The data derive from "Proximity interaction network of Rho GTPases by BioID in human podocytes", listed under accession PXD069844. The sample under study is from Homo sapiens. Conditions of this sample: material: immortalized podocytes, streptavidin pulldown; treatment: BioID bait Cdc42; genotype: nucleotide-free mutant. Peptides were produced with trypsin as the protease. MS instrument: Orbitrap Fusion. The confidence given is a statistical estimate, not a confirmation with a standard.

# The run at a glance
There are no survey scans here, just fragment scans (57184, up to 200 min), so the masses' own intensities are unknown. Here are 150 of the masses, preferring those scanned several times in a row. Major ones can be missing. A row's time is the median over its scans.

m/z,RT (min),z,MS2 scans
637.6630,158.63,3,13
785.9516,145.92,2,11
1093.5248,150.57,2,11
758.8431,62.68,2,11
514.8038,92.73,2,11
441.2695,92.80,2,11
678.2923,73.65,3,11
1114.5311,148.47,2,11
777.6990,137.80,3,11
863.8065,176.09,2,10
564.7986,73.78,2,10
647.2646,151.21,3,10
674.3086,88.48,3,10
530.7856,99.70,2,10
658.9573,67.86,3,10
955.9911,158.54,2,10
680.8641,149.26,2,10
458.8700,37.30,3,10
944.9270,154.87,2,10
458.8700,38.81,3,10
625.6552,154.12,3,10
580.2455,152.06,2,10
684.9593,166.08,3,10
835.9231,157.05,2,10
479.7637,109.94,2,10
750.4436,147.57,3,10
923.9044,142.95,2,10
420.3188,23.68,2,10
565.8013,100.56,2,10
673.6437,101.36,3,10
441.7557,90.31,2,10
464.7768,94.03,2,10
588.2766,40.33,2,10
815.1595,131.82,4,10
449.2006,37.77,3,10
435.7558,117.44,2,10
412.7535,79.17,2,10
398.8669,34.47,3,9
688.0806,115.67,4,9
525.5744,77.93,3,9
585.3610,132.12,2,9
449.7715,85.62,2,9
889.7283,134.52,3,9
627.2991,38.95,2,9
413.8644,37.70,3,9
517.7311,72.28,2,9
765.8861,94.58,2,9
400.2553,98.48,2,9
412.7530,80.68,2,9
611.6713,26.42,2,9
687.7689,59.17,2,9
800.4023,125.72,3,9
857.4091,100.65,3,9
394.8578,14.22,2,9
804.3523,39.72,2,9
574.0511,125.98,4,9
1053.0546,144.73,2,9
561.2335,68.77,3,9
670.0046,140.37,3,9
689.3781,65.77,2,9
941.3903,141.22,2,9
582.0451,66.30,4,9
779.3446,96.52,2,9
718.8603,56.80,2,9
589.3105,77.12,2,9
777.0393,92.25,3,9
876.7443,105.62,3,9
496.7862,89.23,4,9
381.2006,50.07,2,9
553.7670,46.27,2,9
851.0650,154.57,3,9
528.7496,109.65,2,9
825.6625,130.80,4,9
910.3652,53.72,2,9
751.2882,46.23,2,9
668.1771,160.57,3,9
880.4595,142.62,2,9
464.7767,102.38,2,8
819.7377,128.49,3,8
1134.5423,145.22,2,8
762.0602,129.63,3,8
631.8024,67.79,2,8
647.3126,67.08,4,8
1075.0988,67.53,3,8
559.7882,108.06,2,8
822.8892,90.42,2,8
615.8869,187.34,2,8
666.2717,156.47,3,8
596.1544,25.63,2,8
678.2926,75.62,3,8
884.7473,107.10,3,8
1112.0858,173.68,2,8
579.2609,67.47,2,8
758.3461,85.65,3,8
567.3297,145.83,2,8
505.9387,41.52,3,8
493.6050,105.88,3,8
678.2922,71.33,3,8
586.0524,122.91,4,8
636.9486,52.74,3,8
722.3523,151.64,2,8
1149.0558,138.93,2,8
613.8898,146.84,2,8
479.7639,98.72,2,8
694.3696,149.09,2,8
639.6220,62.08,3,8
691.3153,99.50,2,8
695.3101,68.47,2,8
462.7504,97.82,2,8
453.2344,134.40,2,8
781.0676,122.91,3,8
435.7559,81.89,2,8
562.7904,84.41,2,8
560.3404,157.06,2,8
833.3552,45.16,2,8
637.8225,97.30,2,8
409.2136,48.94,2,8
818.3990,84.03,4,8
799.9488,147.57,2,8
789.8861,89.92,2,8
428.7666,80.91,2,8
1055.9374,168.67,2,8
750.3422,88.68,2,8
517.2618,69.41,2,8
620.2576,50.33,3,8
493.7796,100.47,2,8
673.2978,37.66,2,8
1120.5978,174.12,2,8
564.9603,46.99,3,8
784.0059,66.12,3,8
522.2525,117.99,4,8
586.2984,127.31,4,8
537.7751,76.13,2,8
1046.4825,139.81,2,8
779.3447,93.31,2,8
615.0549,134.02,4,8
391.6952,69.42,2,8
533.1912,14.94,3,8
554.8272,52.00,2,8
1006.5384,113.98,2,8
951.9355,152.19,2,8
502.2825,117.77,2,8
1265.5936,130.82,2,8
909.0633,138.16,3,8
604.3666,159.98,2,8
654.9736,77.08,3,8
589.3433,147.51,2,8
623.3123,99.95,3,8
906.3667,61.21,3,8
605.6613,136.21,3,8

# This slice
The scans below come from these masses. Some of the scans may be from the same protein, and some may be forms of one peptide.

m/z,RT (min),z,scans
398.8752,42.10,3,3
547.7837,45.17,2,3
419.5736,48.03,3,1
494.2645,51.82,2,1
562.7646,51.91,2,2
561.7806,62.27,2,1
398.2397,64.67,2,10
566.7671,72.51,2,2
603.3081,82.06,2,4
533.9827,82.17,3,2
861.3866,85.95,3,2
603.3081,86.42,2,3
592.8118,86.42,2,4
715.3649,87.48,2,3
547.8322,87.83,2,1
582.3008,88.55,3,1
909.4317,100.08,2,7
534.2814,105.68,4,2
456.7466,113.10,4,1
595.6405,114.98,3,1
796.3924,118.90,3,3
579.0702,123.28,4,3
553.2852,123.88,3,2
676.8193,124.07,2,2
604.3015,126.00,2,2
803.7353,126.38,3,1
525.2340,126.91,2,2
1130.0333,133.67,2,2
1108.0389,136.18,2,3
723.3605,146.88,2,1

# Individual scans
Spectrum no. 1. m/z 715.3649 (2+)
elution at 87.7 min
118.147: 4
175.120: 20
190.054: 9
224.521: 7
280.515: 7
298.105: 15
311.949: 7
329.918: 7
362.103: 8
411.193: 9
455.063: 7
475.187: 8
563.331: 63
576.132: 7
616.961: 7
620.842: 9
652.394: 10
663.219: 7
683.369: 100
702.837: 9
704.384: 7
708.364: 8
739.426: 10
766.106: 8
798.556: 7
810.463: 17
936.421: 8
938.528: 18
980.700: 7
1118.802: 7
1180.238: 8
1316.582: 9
Identified fragments: {"175.120": "y1 +R", "563.331": "y11^2+", "620.842": "y12^2+ +D", "190.054": "b1 +[+42.0106]-M[+15.9949]", "362.103": "b3 +DG", "475.187": "b4 +L", "652.394": "y6-NH3", "739.426": "y7-NH3", "810.463": "y8-NH3", "938.528": "y9-NH3", "298.105": "b3-CH4SO", "683.369": "precursor-CH4SO^2+"}
Plausible peptides:
1. [+42.0106]-M[+15.9949]DGLQASAGPLRR, low, 40%

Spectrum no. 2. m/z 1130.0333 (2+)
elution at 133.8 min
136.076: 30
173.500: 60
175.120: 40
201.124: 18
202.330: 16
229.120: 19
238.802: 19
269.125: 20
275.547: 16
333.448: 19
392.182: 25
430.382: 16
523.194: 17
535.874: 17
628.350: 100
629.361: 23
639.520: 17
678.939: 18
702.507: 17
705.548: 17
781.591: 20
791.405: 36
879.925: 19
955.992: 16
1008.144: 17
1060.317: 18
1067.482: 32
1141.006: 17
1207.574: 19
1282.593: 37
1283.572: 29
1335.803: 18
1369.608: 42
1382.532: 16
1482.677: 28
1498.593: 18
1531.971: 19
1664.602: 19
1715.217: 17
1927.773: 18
Identified fragments: {"175.120": "y1 +R", "628.350": "y6", "791.405": "y7 +Y", "1067.482": "y9 +T[+27.9949]M[+15.9949]", "1282.593": "y12 +GGT", "1369.608": "y13 +S", "1482.677": "y14 +L", "229.120": "b2 +DL", "392.182": "b3 +Y", "201.124": "a2", "136.076": "immonium Y"}
Plausible peptides:
1. DLYANTVLSGGTT[+27.9949]M[+15.9949]YPGIADR, low, 40%

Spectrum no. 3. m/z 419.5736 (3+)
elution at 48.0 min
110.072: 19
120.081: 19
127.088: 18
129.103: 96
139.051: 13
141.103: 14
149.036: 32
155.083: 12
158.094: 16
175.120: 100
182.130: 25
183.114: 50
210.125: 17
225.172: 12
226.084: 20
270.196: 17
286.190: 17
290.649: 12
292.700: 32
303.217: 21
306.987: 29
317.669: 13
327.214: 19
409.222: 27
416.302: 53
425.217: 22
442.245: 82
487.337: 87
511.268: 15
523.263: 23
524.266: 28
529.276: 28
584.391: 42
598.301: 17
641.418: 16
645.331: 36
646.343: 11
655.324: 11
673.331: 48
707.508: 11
Identified fragments: {"175.120": "y1 +R", "303.217": "y2 +K", "416.302": "y3 +L", "487.337": "y4 +A", "584.391": "y5 +P", "292.700": "y5^2+", "641.418": "y6 +G", "270.196": "b2 +RL", "327.214": "b3 +G", "442.245": "b4 +D", "529.276": "b5 +S", "673.331": "b7 +SG", "158.094": "y1-NH3", "286.190": "y2-NH3", "127.088": "b2-NH3^2+", "425.217": "b4-NH3", "511.268": "b5-H2O", "598.301": "b6-H2O", "655.324": "b7-H2O", "155.083": "int. GP"}
Plausible peptides:
1. RLGDSSGPALKR, high, 99%

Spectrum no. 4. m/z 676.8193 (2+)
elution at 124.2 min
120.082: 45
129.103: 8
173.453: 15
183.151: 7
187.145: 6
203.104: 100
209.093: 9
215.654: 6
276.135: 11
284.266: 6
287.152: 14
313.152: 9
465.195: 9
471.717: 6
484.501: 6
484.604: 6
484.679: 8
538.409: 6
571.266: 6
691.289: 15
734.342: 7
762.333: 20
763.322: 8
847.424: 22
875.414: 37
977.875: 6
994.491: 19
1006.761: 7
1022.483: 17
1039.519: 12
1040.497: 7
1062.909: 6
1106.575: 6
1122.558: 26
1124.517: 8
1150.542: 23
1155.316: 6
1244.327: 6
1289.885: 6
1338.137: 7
Identified fragments: {"203.104": "y2 +PS", "465.195": "b3 +FRC[+58.0055]", "691.289": "b5 +PE", "762.333": "b6 +A", "875.414": "b7 +I", "1022.483": "b8 +F", "1150.542": "b9 +Q", "313.152": "y3-H2O", "287.152": "b2-NH3", "847.424": "a7", "994.491": "a8", "276.135": "int. FQ", "120.082": "immonium F"}
Plausible peptides:
1. FRC[+58.0055]PEAIFQPS, low, 50%
2. FRC[+58.0055]PEALFQPS, low, 50%
The sequence fits with Ile and with Leu.

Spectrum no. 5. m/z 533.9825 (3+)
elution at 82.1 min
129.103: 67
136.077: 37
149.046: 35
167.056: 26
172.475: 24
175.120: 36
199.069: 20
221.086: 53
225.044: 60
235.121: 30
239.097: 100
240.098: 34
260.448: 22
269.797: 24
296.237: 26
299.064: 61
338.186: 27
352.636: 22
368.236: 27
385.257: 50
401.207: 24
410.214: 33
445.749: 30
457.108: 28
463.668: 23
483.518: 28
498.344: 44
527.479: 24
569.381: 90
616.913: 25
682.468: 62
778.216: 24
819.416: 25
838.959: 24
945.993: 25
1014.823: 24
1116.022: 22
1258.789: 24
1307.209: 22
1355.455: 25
Identified fragments: {"175.120": "y1 +R", "385.257": "y3 +PL", "498.344": "y4 +L", "569.381": "y5 +A", "682.468": "y6 +L", "338.186": "b6^2+", "819.416": "b8 +GS", "410.214": "b8^2+", "368.236": "y3-NH3", "401.207": "b8-H2O^2+"}
Plausible peptides:
1. KPQPHSGSVLALPLR, high, 99%

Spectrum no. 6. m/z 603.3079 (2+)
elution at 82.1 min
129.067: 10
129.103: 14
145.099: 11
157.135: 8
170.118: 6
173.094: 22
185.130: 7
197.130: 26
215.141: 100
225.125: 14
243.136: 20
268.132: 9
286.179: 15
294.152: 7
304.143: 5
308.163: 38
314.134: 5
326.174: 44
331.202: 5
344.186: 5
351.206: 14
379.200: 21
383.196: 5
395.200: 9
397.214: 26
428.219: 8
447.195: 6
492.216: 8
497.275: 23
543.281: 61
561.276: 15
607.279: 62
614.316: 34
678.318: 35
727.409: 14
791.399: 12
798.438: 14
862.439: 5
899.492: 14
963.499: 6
Identified fragments: {"294.152": "y2 +M[+15.9949]K", "395.200": "y3 +T", "607.279": "y5 +PS[+27.9949]", "304.143": "y5^2+", "678.318": "y6 +A", "791.399": "y7 +L", "862.439": "y8 +A", "963.499": "y9 +T", "243.136": "b2 +EI", "344.186": "b3 +T", "129.103": "y1-H2O", "331.202": "y3-CH4SO", "492.216": "y4-H2O", "543.281": "y5-CH4SO", "614.316": "y6-CH4SO", "798.438": "y8-CH4SO", "899.492": "y9-CH4SO", "225.125": "b2-H2O", "326.174": "b3-H2O", "397.214": "b4-H2O", "215.141": "a2", "145.099": "int. TA-CO", "157.135": "int. AL-CO", "173.094": "int. TA", "185.130": "int. AL", "286.179": "int. ITA", "314.134": "int. PS[+27.9949]T"}
Plausible peptides:
1. EITALAPS[+27.9949]TM[+15.9949]K, fairly high, 85%

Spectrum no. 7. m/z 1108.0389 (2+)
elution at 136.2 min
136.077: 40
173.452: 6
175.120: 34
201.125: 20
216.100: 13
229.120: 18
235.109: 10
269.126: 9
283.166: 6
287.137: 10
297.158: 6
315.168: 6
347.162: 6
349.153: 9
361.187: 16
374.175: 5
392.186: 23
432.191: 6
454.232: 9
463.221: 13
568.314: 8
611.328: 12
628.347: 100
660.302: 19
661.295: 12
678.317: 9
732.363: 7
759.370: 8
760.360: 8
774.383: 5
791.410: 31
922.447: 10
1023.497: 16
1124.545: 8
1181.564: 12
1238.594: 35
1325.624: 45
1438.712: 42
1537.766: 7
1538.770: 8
Identified fragments: {"175.120": "y1 +R", "361.187": "y3 +AD", "628.347": "y6 +PGI", "791.410": "y7 +Y", "922.447": "y8 +M", "1023.497": "y9 +T", "1124.545": "y10 +T", "1181.564": "y11 +G", "1238.594": "y12 +G", "1325.624": "y13 +S", "1438.712": "y14 +L", "1537.766": "y15 +V", "229.120": "b2 +DL", "392.186": "b3 +Y", "463.221": "b4 +A", "678.317": "b6 +NT", "611.328": "y6-NH3", "774.383": "y7-NH3", "374.175": "b3-H2O", "660.302": "b6-H2O", "661.295": "b6-NH3", "759.370": "b7-H2O", "760.360": "b7-NH3", "201.125": "a2", "216.100": "int. NT", "235.109": "int. YA", "269.126": "int. ANT-H2O", "287.137": "int. ANT", "297.158": "int. NTV-H2O", "315.168": "int. NTV", "349.153": "int. YAN", "454.232": "int. PGIAD", "136.077": "immonium Y", "1538.770": "y15 isotope"}
Plausible peptides:
1. DLYANTVLSGGTTMYPGIADR, high, 99%

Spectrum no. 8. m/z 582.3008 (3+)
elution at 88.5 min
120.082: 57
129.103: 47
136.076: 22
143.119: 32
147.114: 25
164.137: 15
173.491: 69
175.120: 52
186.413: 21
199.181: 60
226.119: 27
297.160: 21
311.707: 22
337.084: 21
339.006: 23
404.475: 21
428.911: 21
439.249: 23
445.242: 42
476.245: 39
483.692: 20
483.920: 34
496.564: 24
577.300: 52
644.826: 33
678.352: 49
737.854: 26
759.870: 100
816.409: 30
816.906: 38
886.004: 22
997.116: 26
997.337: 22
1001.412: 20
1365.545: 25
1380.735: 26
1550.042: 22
Identified fragments: {"175.120": "y1 +R", "476.245": "y4 +TAE", "577.300": "y5 +T", "678.352": "y6 +T", "644.826": "y11^2+", "759.870": "y13^2+ +TE", "816.409": "y14^2+ +L", "199.181": "a2", "120.082": "immonium F", "136.076": "immonium Y", "816.906": "y14^2+ isotope"}
Plausible peptides:
1. ILTERGYSFTTTAER, high, 99%

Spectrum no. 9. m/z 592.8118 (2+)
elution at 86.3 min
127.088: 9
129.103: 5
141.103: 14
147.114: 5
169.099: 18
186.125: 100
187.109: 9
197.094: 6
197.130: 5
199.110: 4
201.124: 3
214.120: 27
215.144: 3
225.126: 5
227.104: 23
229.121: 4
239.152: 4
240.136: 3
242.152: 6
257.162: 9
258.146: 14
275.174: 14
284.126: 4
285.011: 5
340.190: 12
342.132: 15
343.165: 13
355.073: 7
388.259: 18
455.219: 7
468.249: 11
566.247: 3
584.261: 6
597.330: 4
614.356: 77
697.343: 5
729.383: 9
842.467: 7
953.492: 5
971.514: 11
Identified fragments: {"147.114": "y1 +K", "225.126": "b2 +[-17.0265]-QL", "455.219": "b4 +TE", "584.261": "b5 +E", "697.343": "b6 +L", "129.103": "y1-H2O", "566.247": "b5-H2O", "197.130": "a2"}
Plausible peptides:
1. [-17.0265]-QLTEELQNVK, medium, 75%

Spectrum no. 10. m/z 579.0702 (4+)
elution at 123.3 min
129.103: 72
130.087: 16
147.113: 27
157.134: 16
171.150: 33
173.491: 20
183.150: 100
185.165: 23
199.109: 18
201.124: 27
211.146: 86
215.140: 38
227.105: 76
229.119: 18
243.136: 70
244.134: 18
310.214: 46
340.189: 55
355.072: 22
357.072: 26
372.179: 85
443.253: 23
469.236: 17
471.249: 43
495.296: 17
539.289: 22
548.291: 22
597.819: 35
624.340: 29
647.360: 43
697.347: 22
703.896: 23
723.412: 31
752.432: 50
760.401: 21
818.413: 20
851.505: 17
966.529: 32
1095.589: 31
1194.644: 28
Identified fragments: {"147.113": "y1 +K", "495.296": "y4 +GYK", "624.340": "y5 +E", "723.412": "y6 +V", "851.505": "y7 +K", "966.529": "y8 +D", "1095.589": "y9 +E", "548.291": "y9^2+", "1194.644": "y10 +V", "597.819": "y10^2+", "647.360": "y11^2+ +V", "703.896": "y12^2+ +L", "752.432": "y13^2+ +P", "243.136": "b2 +IE", "372.179": "b3 +E", "471.249": "b4 +V", "697.347": "b6 +PE", "129.103": "y1-H2O", "130.087": "y1-NH3", "539.289": "y9-H2O^2+", "215.140": "a2", "443.253": "a4", "183.150": "int. LP-CO", "199.109": "int. PE-CO", "201.124": "int. EV-CO", "211.146": "int. LP", "227.105": "int. PE", "229.119": "int. EV", "310.214": "int. PLV", "340.189": "int. PEL"}
Plausible peptides:
1. IEEVPELPLVVEDKVEGYKK, high, 99%

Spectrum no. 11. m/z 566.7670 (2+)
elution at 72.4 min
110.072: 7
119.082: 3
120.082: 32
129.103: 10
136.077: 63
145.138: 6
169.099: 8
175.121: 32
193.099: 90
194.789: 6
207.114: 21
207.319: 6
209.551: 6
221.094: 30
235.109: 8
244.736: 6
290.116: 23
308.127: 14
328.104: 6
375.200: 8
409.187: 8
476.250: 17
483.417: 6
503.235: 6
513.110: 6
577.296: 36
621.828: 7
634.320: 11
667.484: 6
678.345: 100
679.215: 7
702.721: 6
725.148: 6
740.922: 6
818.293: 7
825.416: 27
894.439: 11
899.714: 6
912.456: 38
Against scan 8, this peptide measures about 612.36 Da lighter. Recurring here: scan 8's y1, y4, y5 and y6.
Identified fragments: {"175.121": "y1 +R", "375.200": "y3 +AE", "476.250": "y4 +T", "577.296": "y5 +T", "678.345": "y6 +T", "825.416": "y7 +F", "912.456": "y8 +S", "221.094": "b2 +GY", "308.127": "b3 +S", "894.439": "y8-H2O", "290.116": "b3-H2O", "193.099": "a2", "207.114": "int. SF-CO", "235.109": "int. SF", "120.082": "immonium F", "136.077": "immonium Y"}
Plausible peptides:
1. GYSFTTTAER, high, 99%

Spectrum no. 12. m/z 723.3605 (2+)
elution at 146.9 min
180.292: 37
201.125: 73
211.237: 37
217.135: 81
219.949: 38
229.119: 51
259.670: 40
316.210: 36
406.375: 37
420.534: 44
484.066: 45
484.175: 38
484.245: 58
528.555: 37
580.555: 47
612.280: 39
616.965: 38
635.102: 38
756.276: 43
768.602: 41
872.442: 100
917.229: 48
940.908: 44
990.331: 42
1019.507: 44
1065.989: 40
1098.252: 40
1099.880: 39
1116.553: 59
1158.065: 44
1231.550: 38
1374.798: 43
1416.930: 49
Identified fragments: {"612.280": "y4", "872.442": "y6 +FI", "1019.507": "y7 +F", "1116.553": "y8 +P", "229.119": "b2 +EV", "201.125": "a2"}
Plausible peptides:
1. EVTPFFIIYC[+58.0055]R, high, 99%

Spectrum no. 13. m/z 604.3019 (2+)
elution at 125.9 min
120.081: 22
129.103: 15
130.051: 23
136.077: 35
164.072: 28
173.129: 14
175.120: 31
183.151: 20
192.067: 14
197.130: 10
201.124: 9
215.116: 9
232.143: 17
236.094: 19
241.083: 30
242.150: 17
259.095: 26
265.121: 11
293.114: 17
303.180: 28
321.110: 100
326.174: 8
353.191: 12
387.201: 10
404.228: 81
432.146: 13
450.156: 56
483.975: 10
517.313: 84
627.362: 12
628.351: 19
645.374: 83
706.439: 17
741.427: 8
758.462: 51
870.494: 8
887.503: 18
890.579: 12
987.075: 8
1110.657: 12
Identified fragments: {"175.120": "y1 +R", "232.143": "y2 +G", "303.180": "y3 +A", "404.228": "y4 +T", "517.313": "y5 +I", "645.374": "y6 +Q", "758.462": "y7 +L", "887.503": "y8 +E", "192.067": "b1 +[+27.9949]-Y", "321.110": "b2 +E", "450.156": "b3 +E", "215.116": "y2-NH3", "387.201": "y4-NH3", "627.362": "y6-H2O", "628.351": "y6-NH3", "741.427": "y7-NH3", "432.146": "b3-H2O", "164.072": "a1", "293.114": "a2", "241.083": "int. EE-H2O", "242.150": "int. LQ", "259.095": "int. EE", "136.077": "immonium Y"}
Plausible peptides:
1. [+27.9949]-YEELQITAGR, fairly high, 90%

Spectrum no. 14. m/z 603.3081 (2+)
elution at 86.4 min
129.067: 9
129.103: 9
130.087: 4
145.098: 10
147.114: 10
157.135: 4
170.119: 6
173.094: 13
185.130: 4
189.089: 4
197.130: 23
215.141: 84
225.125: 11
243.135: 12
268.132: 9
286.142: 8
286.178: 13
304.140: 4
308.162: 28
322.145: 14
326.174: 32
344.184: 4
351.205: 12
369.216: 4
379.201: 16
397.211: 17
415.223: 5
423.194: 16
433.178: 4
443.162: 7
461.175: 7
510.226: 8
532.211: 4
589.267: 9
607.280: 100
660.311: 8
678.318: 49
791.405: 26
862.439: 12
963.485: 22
The same precursor as scan 6, but 4 min later. A modification may sit on another residue here, which would move the fragments between the two sites. The peaks in common include that scan's b2, b3, y5, y5^2+, y6, y7, y8 and y9.
Identified fragments: {"147.114": "y1 +K", "423.194": "y3 +T[+27.9949]M[+15.9949]", "510.226": "y4 +S", "607.280": "y5 +P", "304.140": "y5^2+", "678.318": "y6 +A", "791.405": "y7 +L", "862.439": "y8 +A", "963.485": "y9 +T", "243.135": "b2 +EI", "344.184": "b3 +T", "415.223": "b4 +A", "129.103": "y1-H2O", "130.087": "y1-NH3", "589.267": "y5-H2O", "660.311": "y6-H2O", "225.125": "b2-H2O", "326.174": "b3-H2O", "397.211": "b4-H2O", "215.141": "a2", "145.098": "int. TA-CO", "157.135": "int. AL-CO", "173.094": "int. TA", "185.130": "int. AL", "286.178": "int. ITA", "369.216": "int. LAPS", "461.175": "int. PST[+27.9949]M[+15.9949]"}
Plausible peptides:
1. EITALAPST[+27.9949]M[+15.9949]K, medium, 70%
2. EITALAPS[+27.9949]TM[+15.9949]K, very low, 15%
These differ only in where the modification sits.

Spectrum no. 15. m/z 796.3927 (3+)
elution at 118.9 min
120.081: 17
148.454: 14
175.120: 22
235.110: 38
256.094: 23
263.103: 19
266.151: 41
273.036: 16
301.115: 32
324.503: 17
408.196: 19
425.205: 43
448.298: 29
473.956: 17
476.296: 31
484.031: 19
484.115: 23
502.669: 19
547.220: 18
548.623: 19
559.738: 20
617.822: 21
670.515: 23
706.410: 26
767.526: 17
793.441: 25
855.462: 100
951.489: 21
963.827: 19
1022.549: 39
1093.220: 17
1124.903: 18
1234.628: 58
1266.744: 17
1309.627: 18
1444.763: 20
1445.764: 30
Identified fragments: {"175.120": "y1 +R", "706.410": "y6", "793.441": "y7 +S", "1022.549": "y10 +ASA", "1234.628": "y12 +PD", "617.822": "y12^2+", "1444.763": "y14 +PL", "855.462": "y17^2+ +PPA", "263.103": "b2 +DF", "235.110": "a2", "266.151": "int. APP", "120.081": "immonium F", "1445.764": "y14 isotope"}
Plausible peptides:
1. DFTNEAPPAPLPDASASPLSPHR, fairly high, 90%

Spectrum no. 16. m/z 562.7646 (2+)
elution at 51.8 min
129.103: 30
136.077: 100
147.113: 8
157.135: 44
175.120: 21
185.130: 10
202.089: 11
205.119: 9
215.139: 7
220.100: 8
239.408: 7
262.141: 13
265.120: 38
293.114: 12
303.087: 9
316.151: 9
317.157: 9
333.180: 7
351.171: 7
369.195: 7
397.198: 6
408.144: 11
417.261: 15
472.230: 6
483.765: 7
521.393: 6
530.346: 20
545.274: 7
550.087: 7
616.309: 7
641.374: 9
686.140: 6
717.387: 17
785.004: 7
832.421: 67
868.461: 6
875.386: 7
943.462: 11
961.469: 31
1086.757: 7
Identified fragments: nothing assigned
Plausible peptides: no confident match

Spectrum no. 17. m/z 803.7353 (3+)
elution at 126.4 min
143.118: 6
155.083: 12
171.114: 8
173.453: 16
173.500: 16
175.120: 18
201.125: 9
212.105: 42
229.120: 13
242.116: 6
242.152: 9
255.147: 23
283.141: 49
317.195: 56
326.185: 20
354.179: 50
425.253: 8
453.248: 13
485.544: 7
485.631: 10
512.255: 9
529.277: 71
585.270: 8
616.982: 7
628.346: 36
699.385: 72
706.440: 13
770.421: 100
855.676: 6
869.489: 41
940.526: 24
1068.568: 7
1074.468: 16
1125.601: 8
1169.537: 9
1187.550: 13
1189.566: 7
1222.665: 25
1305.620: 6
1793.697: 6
Identified fragments: {"175.120": "y1 +R", "317.195": "y3 +AA", "529.277": "y5 +PD", "628.346": "y6 +V", "699.385": "y7 +A", "770.421": "y8 +A", "869.489": "y9 +V", "940.526": "y10 +A", "1125.601": "y13 +GGA", "1222.665": "y14 +P", "229.120": "b2 +VE", "1074.468": "b11", "1187.550": "b12 +L", "512.255": "y5-NH3", "1169.537": "b12-H2O", "201.125": "a2", "143.118": "int. LG-CO", "155.083": "int. PG", "171.114": "int. LG", "212.105": "int. PGG", "242.152": "int. AAV", "283.141": "int. PGGA", "354.179": "int. PGGAA", "453.248": "int. PGGAAV"}
Plausible peptides:
1. VESTADDLGDALPGGAAVAAVPDAAR, high, 99%

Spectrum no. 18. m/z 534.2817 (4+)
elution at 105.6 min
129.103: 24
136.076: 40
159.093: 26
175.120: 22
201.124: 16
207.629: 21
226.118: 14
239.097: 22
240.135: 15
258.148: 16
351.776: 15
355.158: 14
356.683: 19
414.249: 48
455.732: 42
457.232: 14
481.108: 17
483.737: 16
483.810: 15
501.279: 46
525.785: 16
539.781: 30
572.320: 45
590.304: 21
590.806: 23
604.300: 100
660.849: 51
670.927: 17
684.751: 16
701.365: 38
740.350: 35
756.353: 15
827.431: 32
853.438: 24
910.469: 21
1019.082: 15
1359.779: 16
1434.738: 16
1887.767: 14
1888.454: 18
Identified fragments: {"175.120": "y1 +R", "414.249": "y4 +PAA", "207.629": "y4^2+", "501.279": "y5 +S", "572.320": "y6 +A", "701.365": "y7 +E", "740.350": "b6", "853.438": "b7 +L", "910.469": "b8 +G", "455.732": "b8^2+", "539.781": "b10^2+ +PA", "604.300": "b11^2+ +E", "660.849": "b12^2+ +L", "226.118": "int. GPA", "240.135": "int. PAA", "136.076": "immonium Y"}
Plausible peptides:
1. REPYGHLGPAELLEASPAAR, high, 99%

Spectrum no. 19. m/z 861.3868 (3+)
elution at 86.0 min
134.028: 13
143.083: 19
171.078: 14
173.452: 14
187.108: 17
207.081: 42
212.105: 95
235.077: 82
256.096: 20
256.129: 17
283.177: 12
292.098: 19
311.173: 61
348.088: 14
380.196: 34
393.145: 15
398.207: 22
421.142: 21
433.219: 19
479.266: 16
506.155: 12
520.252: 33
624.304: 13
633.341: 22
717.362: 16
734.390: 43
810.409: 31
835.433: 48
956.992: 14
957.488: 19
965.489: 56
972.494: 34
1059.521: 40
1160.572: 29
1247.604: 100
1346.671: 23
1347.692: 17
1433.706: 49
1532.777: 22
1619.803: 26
Identified fragments: {"433.219": "y5", "520.252": "y6 +S", "633.341": "y7 +I", "734.390": "y8 +T", "835.433": "y9 +T", "972.494": "y10 +H", "1059.521": "y11 +S", "1160.572": "y12 +T", "1247.604": "y13 +S", "624.304": "y13^2+", "1346.671": "y14 +V", "1433.706": "y15 +S", "717.362": "y15^2+", "1532.777": "y16 +V", "1619.803": "y17 +S", "810.409": "y17^2+", "965.489": "y20^2+ +PNV", "235.077": "b2 +M[+15.9949]S", "292.098": "b3 +G", "421.142": "b4 +E", "171.078": "b2-CH4SO", "207.081": "a2", "393.145": "a4", "187.108": "int. VS", "212.105": "int. PN", "311.173": "int. PNV", "348.088": "int. GEC[+58.0055]", "398.207": "int. PNVS"}
Plausible peptides:
1. M[+15.9949]SGEC[+58.0055]APNVSVSVSTSHTTISGGGSR, high, 99%

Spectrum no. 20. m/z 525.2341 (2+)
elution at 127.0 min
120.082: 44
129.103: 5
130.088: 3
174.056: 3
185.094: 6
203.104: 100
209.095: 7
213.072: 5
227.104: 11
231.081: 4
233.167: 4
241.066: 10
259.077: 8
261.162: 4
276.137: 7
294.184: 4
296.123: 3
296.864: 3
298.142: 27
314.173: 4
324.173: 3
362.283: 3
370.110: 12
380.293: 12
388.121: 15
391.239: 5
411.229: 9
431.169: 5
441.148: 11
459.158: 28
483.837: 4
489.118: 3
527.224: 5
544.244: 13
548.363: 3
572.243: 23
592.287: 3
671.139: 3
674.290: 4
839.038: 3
Identified fragments: {"203.104": "y2 +PS", "259.077": "b2 +C[+58.0055]P", "388.121": "b3 +E", "459.158": "b4 +A", "572.243": "b5 +I", "185.094": "y2-H2O", "241.066": "b2-H2O", "370.110": "b3-H2O", "441.148": "b4-H2O", "231.081": "a2", "544.244": "a5", "209.095": "int. PE-H2O", "227.104": "int. PE", "233.167": "int. IF-CO", "261.162": "int. IF", "276.137": "int. FQ", "298.142": "int. PEA", "314.173": "int. EAI", "411.229": "int. PEAI", "120.082": "immonium F"}
Plausible peptides:
1. C[+58.0055]PEAIFQPS, low, 50%
2. C[+58.0055]PEALFQPS, low, 50%
The sequence fits with Ile and with Leu.

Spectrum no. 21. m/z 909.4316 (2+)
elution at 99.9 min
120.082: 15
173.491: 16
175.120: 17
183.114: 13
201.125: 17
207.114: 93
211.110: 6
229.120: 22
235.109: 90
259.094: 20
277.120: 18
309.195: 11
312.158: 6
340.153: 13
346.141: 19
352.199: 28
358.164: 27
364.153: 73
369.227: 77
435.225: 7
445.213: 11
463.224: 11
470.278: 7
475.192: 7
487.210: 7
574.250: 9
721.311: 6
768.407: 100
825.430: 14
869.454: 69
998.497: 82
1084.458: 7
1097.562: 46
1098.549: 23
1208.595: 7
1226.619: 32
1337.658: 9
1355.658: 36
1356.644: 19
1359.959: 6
Identified fragments: {"175.120": "y1 +R", "369.227": "y3 +PP", "470.278": "y4 +T", "768.407": "y7 +PNS", "869.454": "y8 +T", "998.497": "y9 +E", "1097.562": "y10 +V", "1226.619": "y11 +E", "1355.658": "y12 +E", "235.109": "b2 +SF", "364.153": "b3 +E", "463.224": "b4 +V", "721.311": "b6 +EE", "352.199": "y3-NH3", "1208.595": "y11-H2O", "346.141": "b3-H2O", "445.213": "b4-H2O", "574.250": "b5-H2O", "207.114": "a2", "435.225": "a4", "201.125": "int. EV-CO", "211.110": "int. EV-H2O", "229.120": "int. EV", "259.094": "int. EE", "277.120": "int. FE", "340.153": "int. EVE-H2O", "358.164": "int. EVE", "487.210": "int. EVEE", "120.082": "immonium F"}
Plausible peptides:
1. SFEVEEVETPNSTPPR, high, 99%

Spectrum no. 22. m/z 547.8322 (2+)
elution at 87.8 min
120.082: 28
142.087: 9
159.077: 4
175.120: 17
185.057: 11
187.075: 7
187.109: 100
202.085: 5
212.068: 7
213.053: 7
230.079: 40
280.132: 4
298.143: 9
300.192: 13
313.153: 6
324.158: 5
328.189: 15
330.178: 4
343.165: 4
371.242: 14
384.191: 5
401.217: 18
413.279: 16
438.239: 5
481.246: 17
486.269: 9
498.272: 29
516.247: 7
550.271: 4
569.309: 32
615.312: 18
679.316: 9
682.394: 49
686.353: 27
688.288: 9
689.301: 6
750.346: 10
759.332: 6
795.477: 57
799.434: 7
Identified fragments: {"175.120": "y1 +R", "401.217": "y3 +PE", "498.272": "y4 +P", "569.309": "y5 +A", "682.394": "y6 +I", "795.477": "y7 +I", "300.192": "b2 +IK[+58.0055]", "413.279": "b3 +I", "384.191": "y3-NH3", "481.246": "y4-NH3", "324.158": "int. PPE"}
Plausible peptides:
1. IK[+58.0055]IIAPPER, medium, 75%

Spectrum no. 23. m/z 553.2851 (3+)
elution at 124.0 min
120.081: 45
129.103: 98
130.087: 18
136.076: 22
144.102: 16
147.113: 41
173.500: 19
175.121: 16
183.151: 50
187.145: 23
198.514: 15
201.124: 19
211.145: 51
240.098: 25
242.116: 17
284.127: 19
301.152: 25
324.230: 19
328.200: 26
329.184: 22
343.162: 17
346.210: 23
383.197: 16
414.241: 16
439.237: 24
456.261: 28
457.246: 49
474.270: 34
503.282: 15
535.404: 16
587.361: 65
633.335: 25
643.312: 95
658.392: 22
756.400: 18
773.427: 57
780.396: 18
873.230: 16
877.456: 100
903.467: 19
Identified fragments: {"147.113": "y1 +K", "346.210": "y3 +QA", "474.270": "y4 +Q", "587.361": "y5 +L", "658.392": "y6 +A", "773.427": "y7 +D", "301.152": "b2 +NK[+58.0055]", "414.241": "b3 +L", "643.312": "b5 +ND", "756.400": "b6 +L", "129.103": "y1-H2O", "130.087": "y1-NH3", "201.124": "y2-NH3", "328.200": "y3-H2O", "329.184": "y3-NH3", "456.261": "y4-H2O", "457.246": "y4-NH3", "284.127": "b2-NH3", "343.162": "int. LND"}
Plausible peptides:
1. NK[+58.0055]LNDLEDALQQAK, medium, 75%

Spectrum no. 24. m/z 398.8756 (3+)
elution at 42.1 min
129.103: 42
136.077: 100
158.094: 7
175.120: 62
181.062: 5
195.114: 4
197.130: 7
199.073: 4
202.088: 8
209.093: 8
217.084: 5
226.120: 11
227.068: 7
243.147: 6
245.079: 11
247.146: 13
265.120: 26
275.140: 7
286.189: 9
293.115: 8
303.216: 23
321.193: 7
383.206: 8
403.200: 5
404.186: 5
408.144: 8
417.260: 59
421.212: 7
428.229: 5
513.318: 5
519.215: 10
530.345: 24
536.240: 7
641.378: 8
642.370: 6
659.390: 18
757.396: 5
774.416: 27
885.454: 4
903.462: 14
Identified fragments: {"175.120": "y1 +R", "303.216": "y2 +K", "417.260": "y3 +N", "530.345": "y4 +I", "659.390": "y5 +E", "774.416": "y6 +D", "903.462": "y7 +E", "421.212": "b3 +KYE", "536.240": "b4 +D", "158.094": "y1-NH3", "286.189": "y2-NH3", "513.318": "y4-NH3", "641.378": "y5-H2O", "321.193": "y5-H2O^2+", "757.396": "y6-NH3", "885.454": "y7-H2O", "275.140": "b2-NH3", "403.200": "b3-H2O", "404.186": "b3-NH3", "519.215": "b4-NH3", "217.084": "int. ED-CO", "227.068": "int. ED-H2O", "243.147": "int. NK", "245.079": "int. ED", "265.120": "int. YE-CO", "293.115": "int. YE", "408.144": "int. YED", "136.077": "immonium Y"}
Plausible peptides:
1. KYEDEINKR, high, 99%

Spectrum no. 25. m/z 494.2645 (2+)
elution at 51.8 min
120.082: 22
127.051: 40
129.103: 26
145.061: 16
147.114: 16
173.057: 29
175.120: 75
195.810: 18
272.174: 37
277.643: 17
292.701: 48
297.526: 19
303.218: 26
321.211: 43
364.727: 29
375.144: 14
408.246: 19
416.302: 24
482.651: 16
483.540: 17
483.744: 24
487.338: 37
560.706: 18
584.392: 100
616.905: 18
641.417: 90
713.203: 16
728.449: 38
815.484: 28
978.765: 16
Against scan 3, this peptide measures about 269.18 Da lighter. The peaks in common include scan 3's y1, y2, y3, y4, y5, y5^2+ and y6. Shifted by that mass: that scan's b4 to 173.057 (b2 here).
Identified fragments: {"175.120": "y1 +R", "303.218": "y2 +K", "416.302": "y3 +L", "487.338": "y4 +A", "584.392": "y5 +P", "292.701": "y5^2+", "641.417": "y6 +G", "321.211": "y6^2+", "728.449": "y7 +S", "364.727": "y7^2+", "815.484": "y8 +S", "408.246": "y8^2+", "173.057": "b2 +GD", "145.061": "a2"}
Plausible peptides:
1. GDSSGPALKR, high, 99%

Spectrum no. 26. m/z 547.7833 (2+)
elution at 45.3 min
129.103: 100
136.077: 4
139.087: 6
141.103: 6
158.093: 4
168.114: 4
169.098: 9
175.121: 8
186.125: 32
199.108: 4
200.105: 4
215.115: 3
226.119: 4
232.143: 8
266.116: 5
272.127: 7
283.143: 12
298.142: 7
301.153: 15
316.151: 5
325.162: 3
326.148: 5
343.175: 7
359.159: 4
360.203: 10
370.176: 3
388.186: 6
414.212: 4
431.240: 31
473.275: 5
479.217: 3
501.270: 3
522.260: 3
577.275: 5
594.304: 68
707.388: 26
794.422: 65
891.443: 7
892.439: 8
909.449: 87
Identified fragments: {"175.121": "y1 +R", "232.143": "y2 +G", "360.203": "y3 +Q", "431.240": "y4 +A", "594.304": "y5 +Y", "707.388": "y6 +L", "794.422": "y7 +S", "909.449": "y8 +D", "186.125": "b2 +GK", "301.153": "b3 +D", "388.186": "b4 +S", "501.270": "b5 +L", "158.093": "y1-NH3", "215.115": "y2-NH3", "343.175": "y3-NH3", "414.212": "y4-NH3", "577.275": "y5-NH3", "891.443": "y8-H2O", "168.114": "b2-H2O", "169.098": "b2-NH3", "283.143": "b3-H2O", "370.176": "b4-H2O", "473.275": "a5", "200.105": "int. AQ", "298.142": "int. DSL-H2O", "316.151": "int. DSL", "479.217": "int. DSLY", "136.077": "immonium Y", "892.439": "y8-H2O isotope"}
Plausible peptides:
1. GKDSLYAQGR, high, 99%

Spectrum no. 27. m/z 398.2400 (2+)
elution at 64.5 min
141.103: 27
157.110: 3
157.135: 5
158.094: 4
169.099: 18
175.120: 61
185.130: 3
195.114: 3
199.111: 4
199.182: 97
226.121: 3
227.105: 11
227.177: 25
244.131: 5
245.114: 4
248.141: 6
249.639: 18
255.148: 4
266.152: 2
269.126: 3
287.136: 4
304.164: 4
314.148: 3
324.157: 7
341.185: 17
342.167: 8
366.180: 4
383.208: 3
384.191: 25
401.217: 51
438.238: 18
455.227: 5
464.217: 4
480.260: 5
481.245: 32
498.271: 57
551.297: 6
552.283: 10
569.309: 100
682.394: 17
Identified fragments: {"175.120": "y1 +R", "304.164": "y2 +E", "401.217": "y3 +P", "498.271": "y4 +P", "249.639": "y4^2+", "569.309": "y5 +A", "682.394": "y6 +I", "227.177": "b2 +II", "157.110": "y1-H2O", "158.094": "y1-NH3", "287.136": "y2-NH3", "383.208": "y3-H2O", "384.191": "y3-NH3", "480.260": "y4-H2O", "481.245": "y4-NH3", "551.297": "y5-H2O", "552.283": "y5-NH3", "199.182": "a2", "141.103": "int. AP-CO", "157.135": "int. IA-CO", "169.099": "int. AP", "185.130": "int. IA", "195.114": "int. PP", "199.111": "int. PE-CO", "227.105": "int. PE", "266.152": "int. APP", "324.157": "int. PPE"}
Plausible peptides:
1. IIAPPER, high, 99%

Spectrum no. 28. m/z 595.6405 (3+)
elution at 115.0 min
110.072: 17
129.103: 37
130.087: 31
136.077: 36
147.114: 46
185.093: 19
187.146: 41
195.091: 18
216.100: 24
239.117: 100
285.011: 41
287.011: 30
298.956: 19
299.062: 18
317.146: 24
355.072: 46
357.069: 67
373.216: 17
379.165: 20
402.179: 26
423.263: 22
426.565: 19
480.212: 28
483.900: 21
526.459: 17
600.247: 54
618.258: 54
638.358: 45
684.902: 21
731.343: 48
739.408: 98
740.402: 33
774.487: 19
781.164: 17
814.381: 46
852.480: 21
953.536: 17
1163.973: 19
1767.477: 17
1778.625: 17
Identified fragments: {"147.114": "y1 +K", "423.263": "y3 +YI", "638.358": "y5 +SQ", "739.408": "y6 +T", "852.480": "y7 +L", "953.536": "y8 +T", "239.117": "b2 +TH", "402.179": "b3 +Y", "618.258": "b5 +SE", "731.343": "b6 +L", "129.103": "y1-H2O", "130.087": "y1-NH3", "600.247": "b5-H2O", "814.381": "b7-H2O", "216.100": "int. SQ", "317.146": "int. TSQ", "379.165": "int. SQY", "480.212": "int. TSQY", "110.072": "immonium H", "136.077": "immonium Y"}
Plausible peptides:
1. THYSELTTLTSQYIK, high, 99%

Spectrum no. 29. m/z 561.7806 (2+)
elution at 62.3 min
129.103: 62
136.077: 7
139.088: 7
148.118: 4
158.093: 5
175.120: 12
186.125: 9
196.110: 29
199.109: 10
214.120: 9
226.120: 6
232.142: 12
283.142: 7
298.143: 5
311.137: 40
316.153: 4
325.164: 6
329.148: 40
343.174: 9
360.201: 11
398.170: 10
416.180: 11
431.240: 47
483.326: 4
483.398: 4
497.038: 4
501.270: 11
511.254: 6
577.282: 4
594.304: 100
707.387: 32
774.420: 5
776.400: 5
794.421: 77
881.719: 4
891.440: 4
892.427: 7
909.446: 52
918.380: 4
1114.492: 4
Against scan 26, this peptide measures about 27.99 Da heavier. The peaks in common include scan 26's y1, y2, y3, y4, y5, y6, y7 and y8. Shifted by that mass: that scan's b2 to 214.120, b3 to 329.148, b4 to 416.180.
Identified fragments: {"175.120": "y1 +R", "232.142": "y2 +G", "360.201": "y3 +Q", "431.240": "y4 +A", "594.304": "y5 +Y", "707.387": "y6 +L", "794.421": "y7 +S", "909.446": "y8 +D", "214.120": "b2 +[+27.9949]-GK", "329.148": "b3 +D", "416.180": "b4 +S", "158.093": "y1-NH3", "343.174": "y3-NH3", "577.282": "y5-NH3", "891.440": "y8-H2O", "892.427": "y8-NH3", "196.110": "b2-H2O", "311.137": "b3-H2O", "398.170": "b4-H2O", "511.254": "b5-H2O", "186.125": "a2", "298.143": "int. DSL-H2O", "316.153": "int. DSL", "136.077": "immonium Y"}
Plausible peptides:
1. [+27.9949]-GKDSLYAQGR, fairly high, 90%

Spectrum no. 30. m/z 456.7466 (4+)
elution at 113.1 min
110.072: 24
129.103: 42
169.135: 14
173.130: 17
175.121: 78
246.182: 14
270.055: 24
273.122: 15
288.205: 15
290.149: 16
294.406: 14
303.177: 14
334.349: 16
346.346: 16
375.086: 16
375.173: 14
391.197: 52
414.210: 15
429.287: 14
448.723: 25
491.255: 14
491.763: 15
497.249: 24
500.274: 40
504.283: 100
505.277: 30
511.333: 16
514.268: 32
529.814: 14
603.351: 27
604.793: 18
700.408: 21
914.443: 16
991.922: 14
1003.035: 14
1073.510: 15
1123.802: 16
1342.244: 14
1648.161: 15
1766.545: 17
Identified fragments: {"175.121": "y1 +R", "290.149": "y2 +D", "391.197": "y3 +T", "504.283": "y4 +L", "603.351": "y5 +V", "700.408": "y6 +P", "414.210": "b7^2+", "914.443": "b8 +S", "514.268": "b9^2+ +L", "273.122": "y2-NH3", "448.723": "b8-H2O^2+", "110.072": "immonium H"}
Plausible peptides:
1. AKDFIHDSLPPVLTDR, high, 98%

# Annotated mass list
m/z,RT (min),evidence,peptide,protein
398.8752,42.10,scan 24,KYEDEINKR,"KRT1 (or a close relative), a contaminant"
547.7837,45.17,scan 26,GKDSLYAQGR,RPL36AL
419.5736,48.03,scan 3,RLGDSSGPALKR,SEPTIN9
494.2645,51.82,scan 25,GDSSGPALKR,SEPTIN9
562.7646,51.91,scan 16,unassigned,-
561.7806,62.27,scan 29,[+27.9949]-GKDSLYAQGR,RPL36AL
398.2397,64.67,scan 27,IIAPPER,ACTG1 (or a close relative)
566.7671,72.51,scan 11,GYSFTTTAER,ACTG1 (or a close relative)
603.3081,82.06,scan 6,EITALAPS[+27.9949]TM[+15.9949]K,ACTG1 (or a close relative)
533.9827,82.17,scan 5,KPQPHSGSVLALPLR,RIOX1
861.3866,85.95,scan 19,M[+15.9949]SGEC[+58.0055]APNVSVSVSTSHTTISGGGSR,"KRT1 (or a close relative), a contaminant"
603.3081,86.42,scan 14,EITALAPST[+27.9949]M[+15.9949]K (site uncertain),ACTG1 (or a close relative)
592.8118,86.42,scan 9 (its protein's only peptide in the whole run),[-17.0265]-QLTEELQNVK (uncertain),"STXBP4, if the peptide is right (rests on one peptide)"
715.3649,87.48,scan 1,[+42.0106]-M[+15.9949]DGLQASAGPLRR (only a guess),"RIOX1, if the peptide is right"
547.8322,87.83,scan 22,IK[+58.0055]IIAPPER (uncertain),"ACTG1 (or a close relative), if the peptide is right"
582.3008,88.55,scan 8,ILTERGYSFTTTAER,ACTG1 (or a close relative)
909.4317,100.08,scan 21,SFEVEEVETPNSTPPR,SEPTIN9
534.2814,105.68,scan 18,REPYGHLGPAELLEASPAAR,RIOX1
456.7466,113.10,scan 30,AKDFIHDSLPPVLTDR,RIOX1
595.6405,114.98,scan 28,THYSELTTLTSQYIK,PLEC
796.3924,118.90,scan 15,DFTNEAPPAPLPDASASPLSPHR,MPRIP
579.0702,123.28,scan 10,IEEVPELPLVVEDKVEGYKK,RPL4
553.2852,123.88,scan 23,NK[+58.0055]LNDLEDALQQAK (uncertain),"KRT1 (or a close relative), a contaminant, if the peptide is right"
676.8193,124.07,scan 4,FRC[+58.0055]PEAIFQPS (I or L uncertain),ACTG1 (or a close relative)
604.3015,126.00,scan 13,[+27.9949]-YEELQITAGR,"KRT1 (or a close relative), a contaminant"
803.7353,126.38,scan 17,VESTADDLGDALPGGAAVAAVPDAAR,RIOX1
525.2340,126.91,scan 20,C[+58.0055]PEAIFQPS (I or L uncertain),ACTG1 (or a close relative)
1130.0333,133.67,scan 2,DLYANTVLSGGTT[+27.9949]M[+15.9949]YPGIADR (only a guess),"ACTG1 (or a close relative), if the peptide is right"
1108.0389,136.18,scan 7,DLYANTVLSGGTTMYPGIADR,ACTG1 (or a close relative)
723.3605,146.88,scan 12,EVTPFFIIYC[+58.0055]R,"DSG1, a contaminant"

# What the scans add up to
- Scans 3, 21 and 25: 3 peptides of Septin-9 (SEPTIN9, Q9UHD8). These scans cover residues 18-45 of its 586 residues.
- Scans 4, 6, 7, 8, 11, 14, 20 and 27: 7 peptides of Actin, cytoplasmic 2 (ACTG1, P63261). These scans cover residues 192-206, 255-265, 292-312, 316-326 and 329-335 of its 375 residues. Each could also come from a close relative. Scans 2 and 22 may belong here too.
- Scans 5, 17, 18 and 30: 4 peptides of Ribosomal oxygenase 1 (RIOX1, Q9H6W3). These scans cover residues 21-35, 68-113 and 502-517 of its 641 residues. Scan 1 may belong here too.
- Scans 13, 19 and 24: 3 peptides of Keratin, type II cytoskeletal 1 (KRT1, P04264), a common contaminant. These scans cover residues 269-277, 377-386 and 493-518 of its 644 residues. 2 of the peptides could also come from a close relative. Scan 23 may belong here too.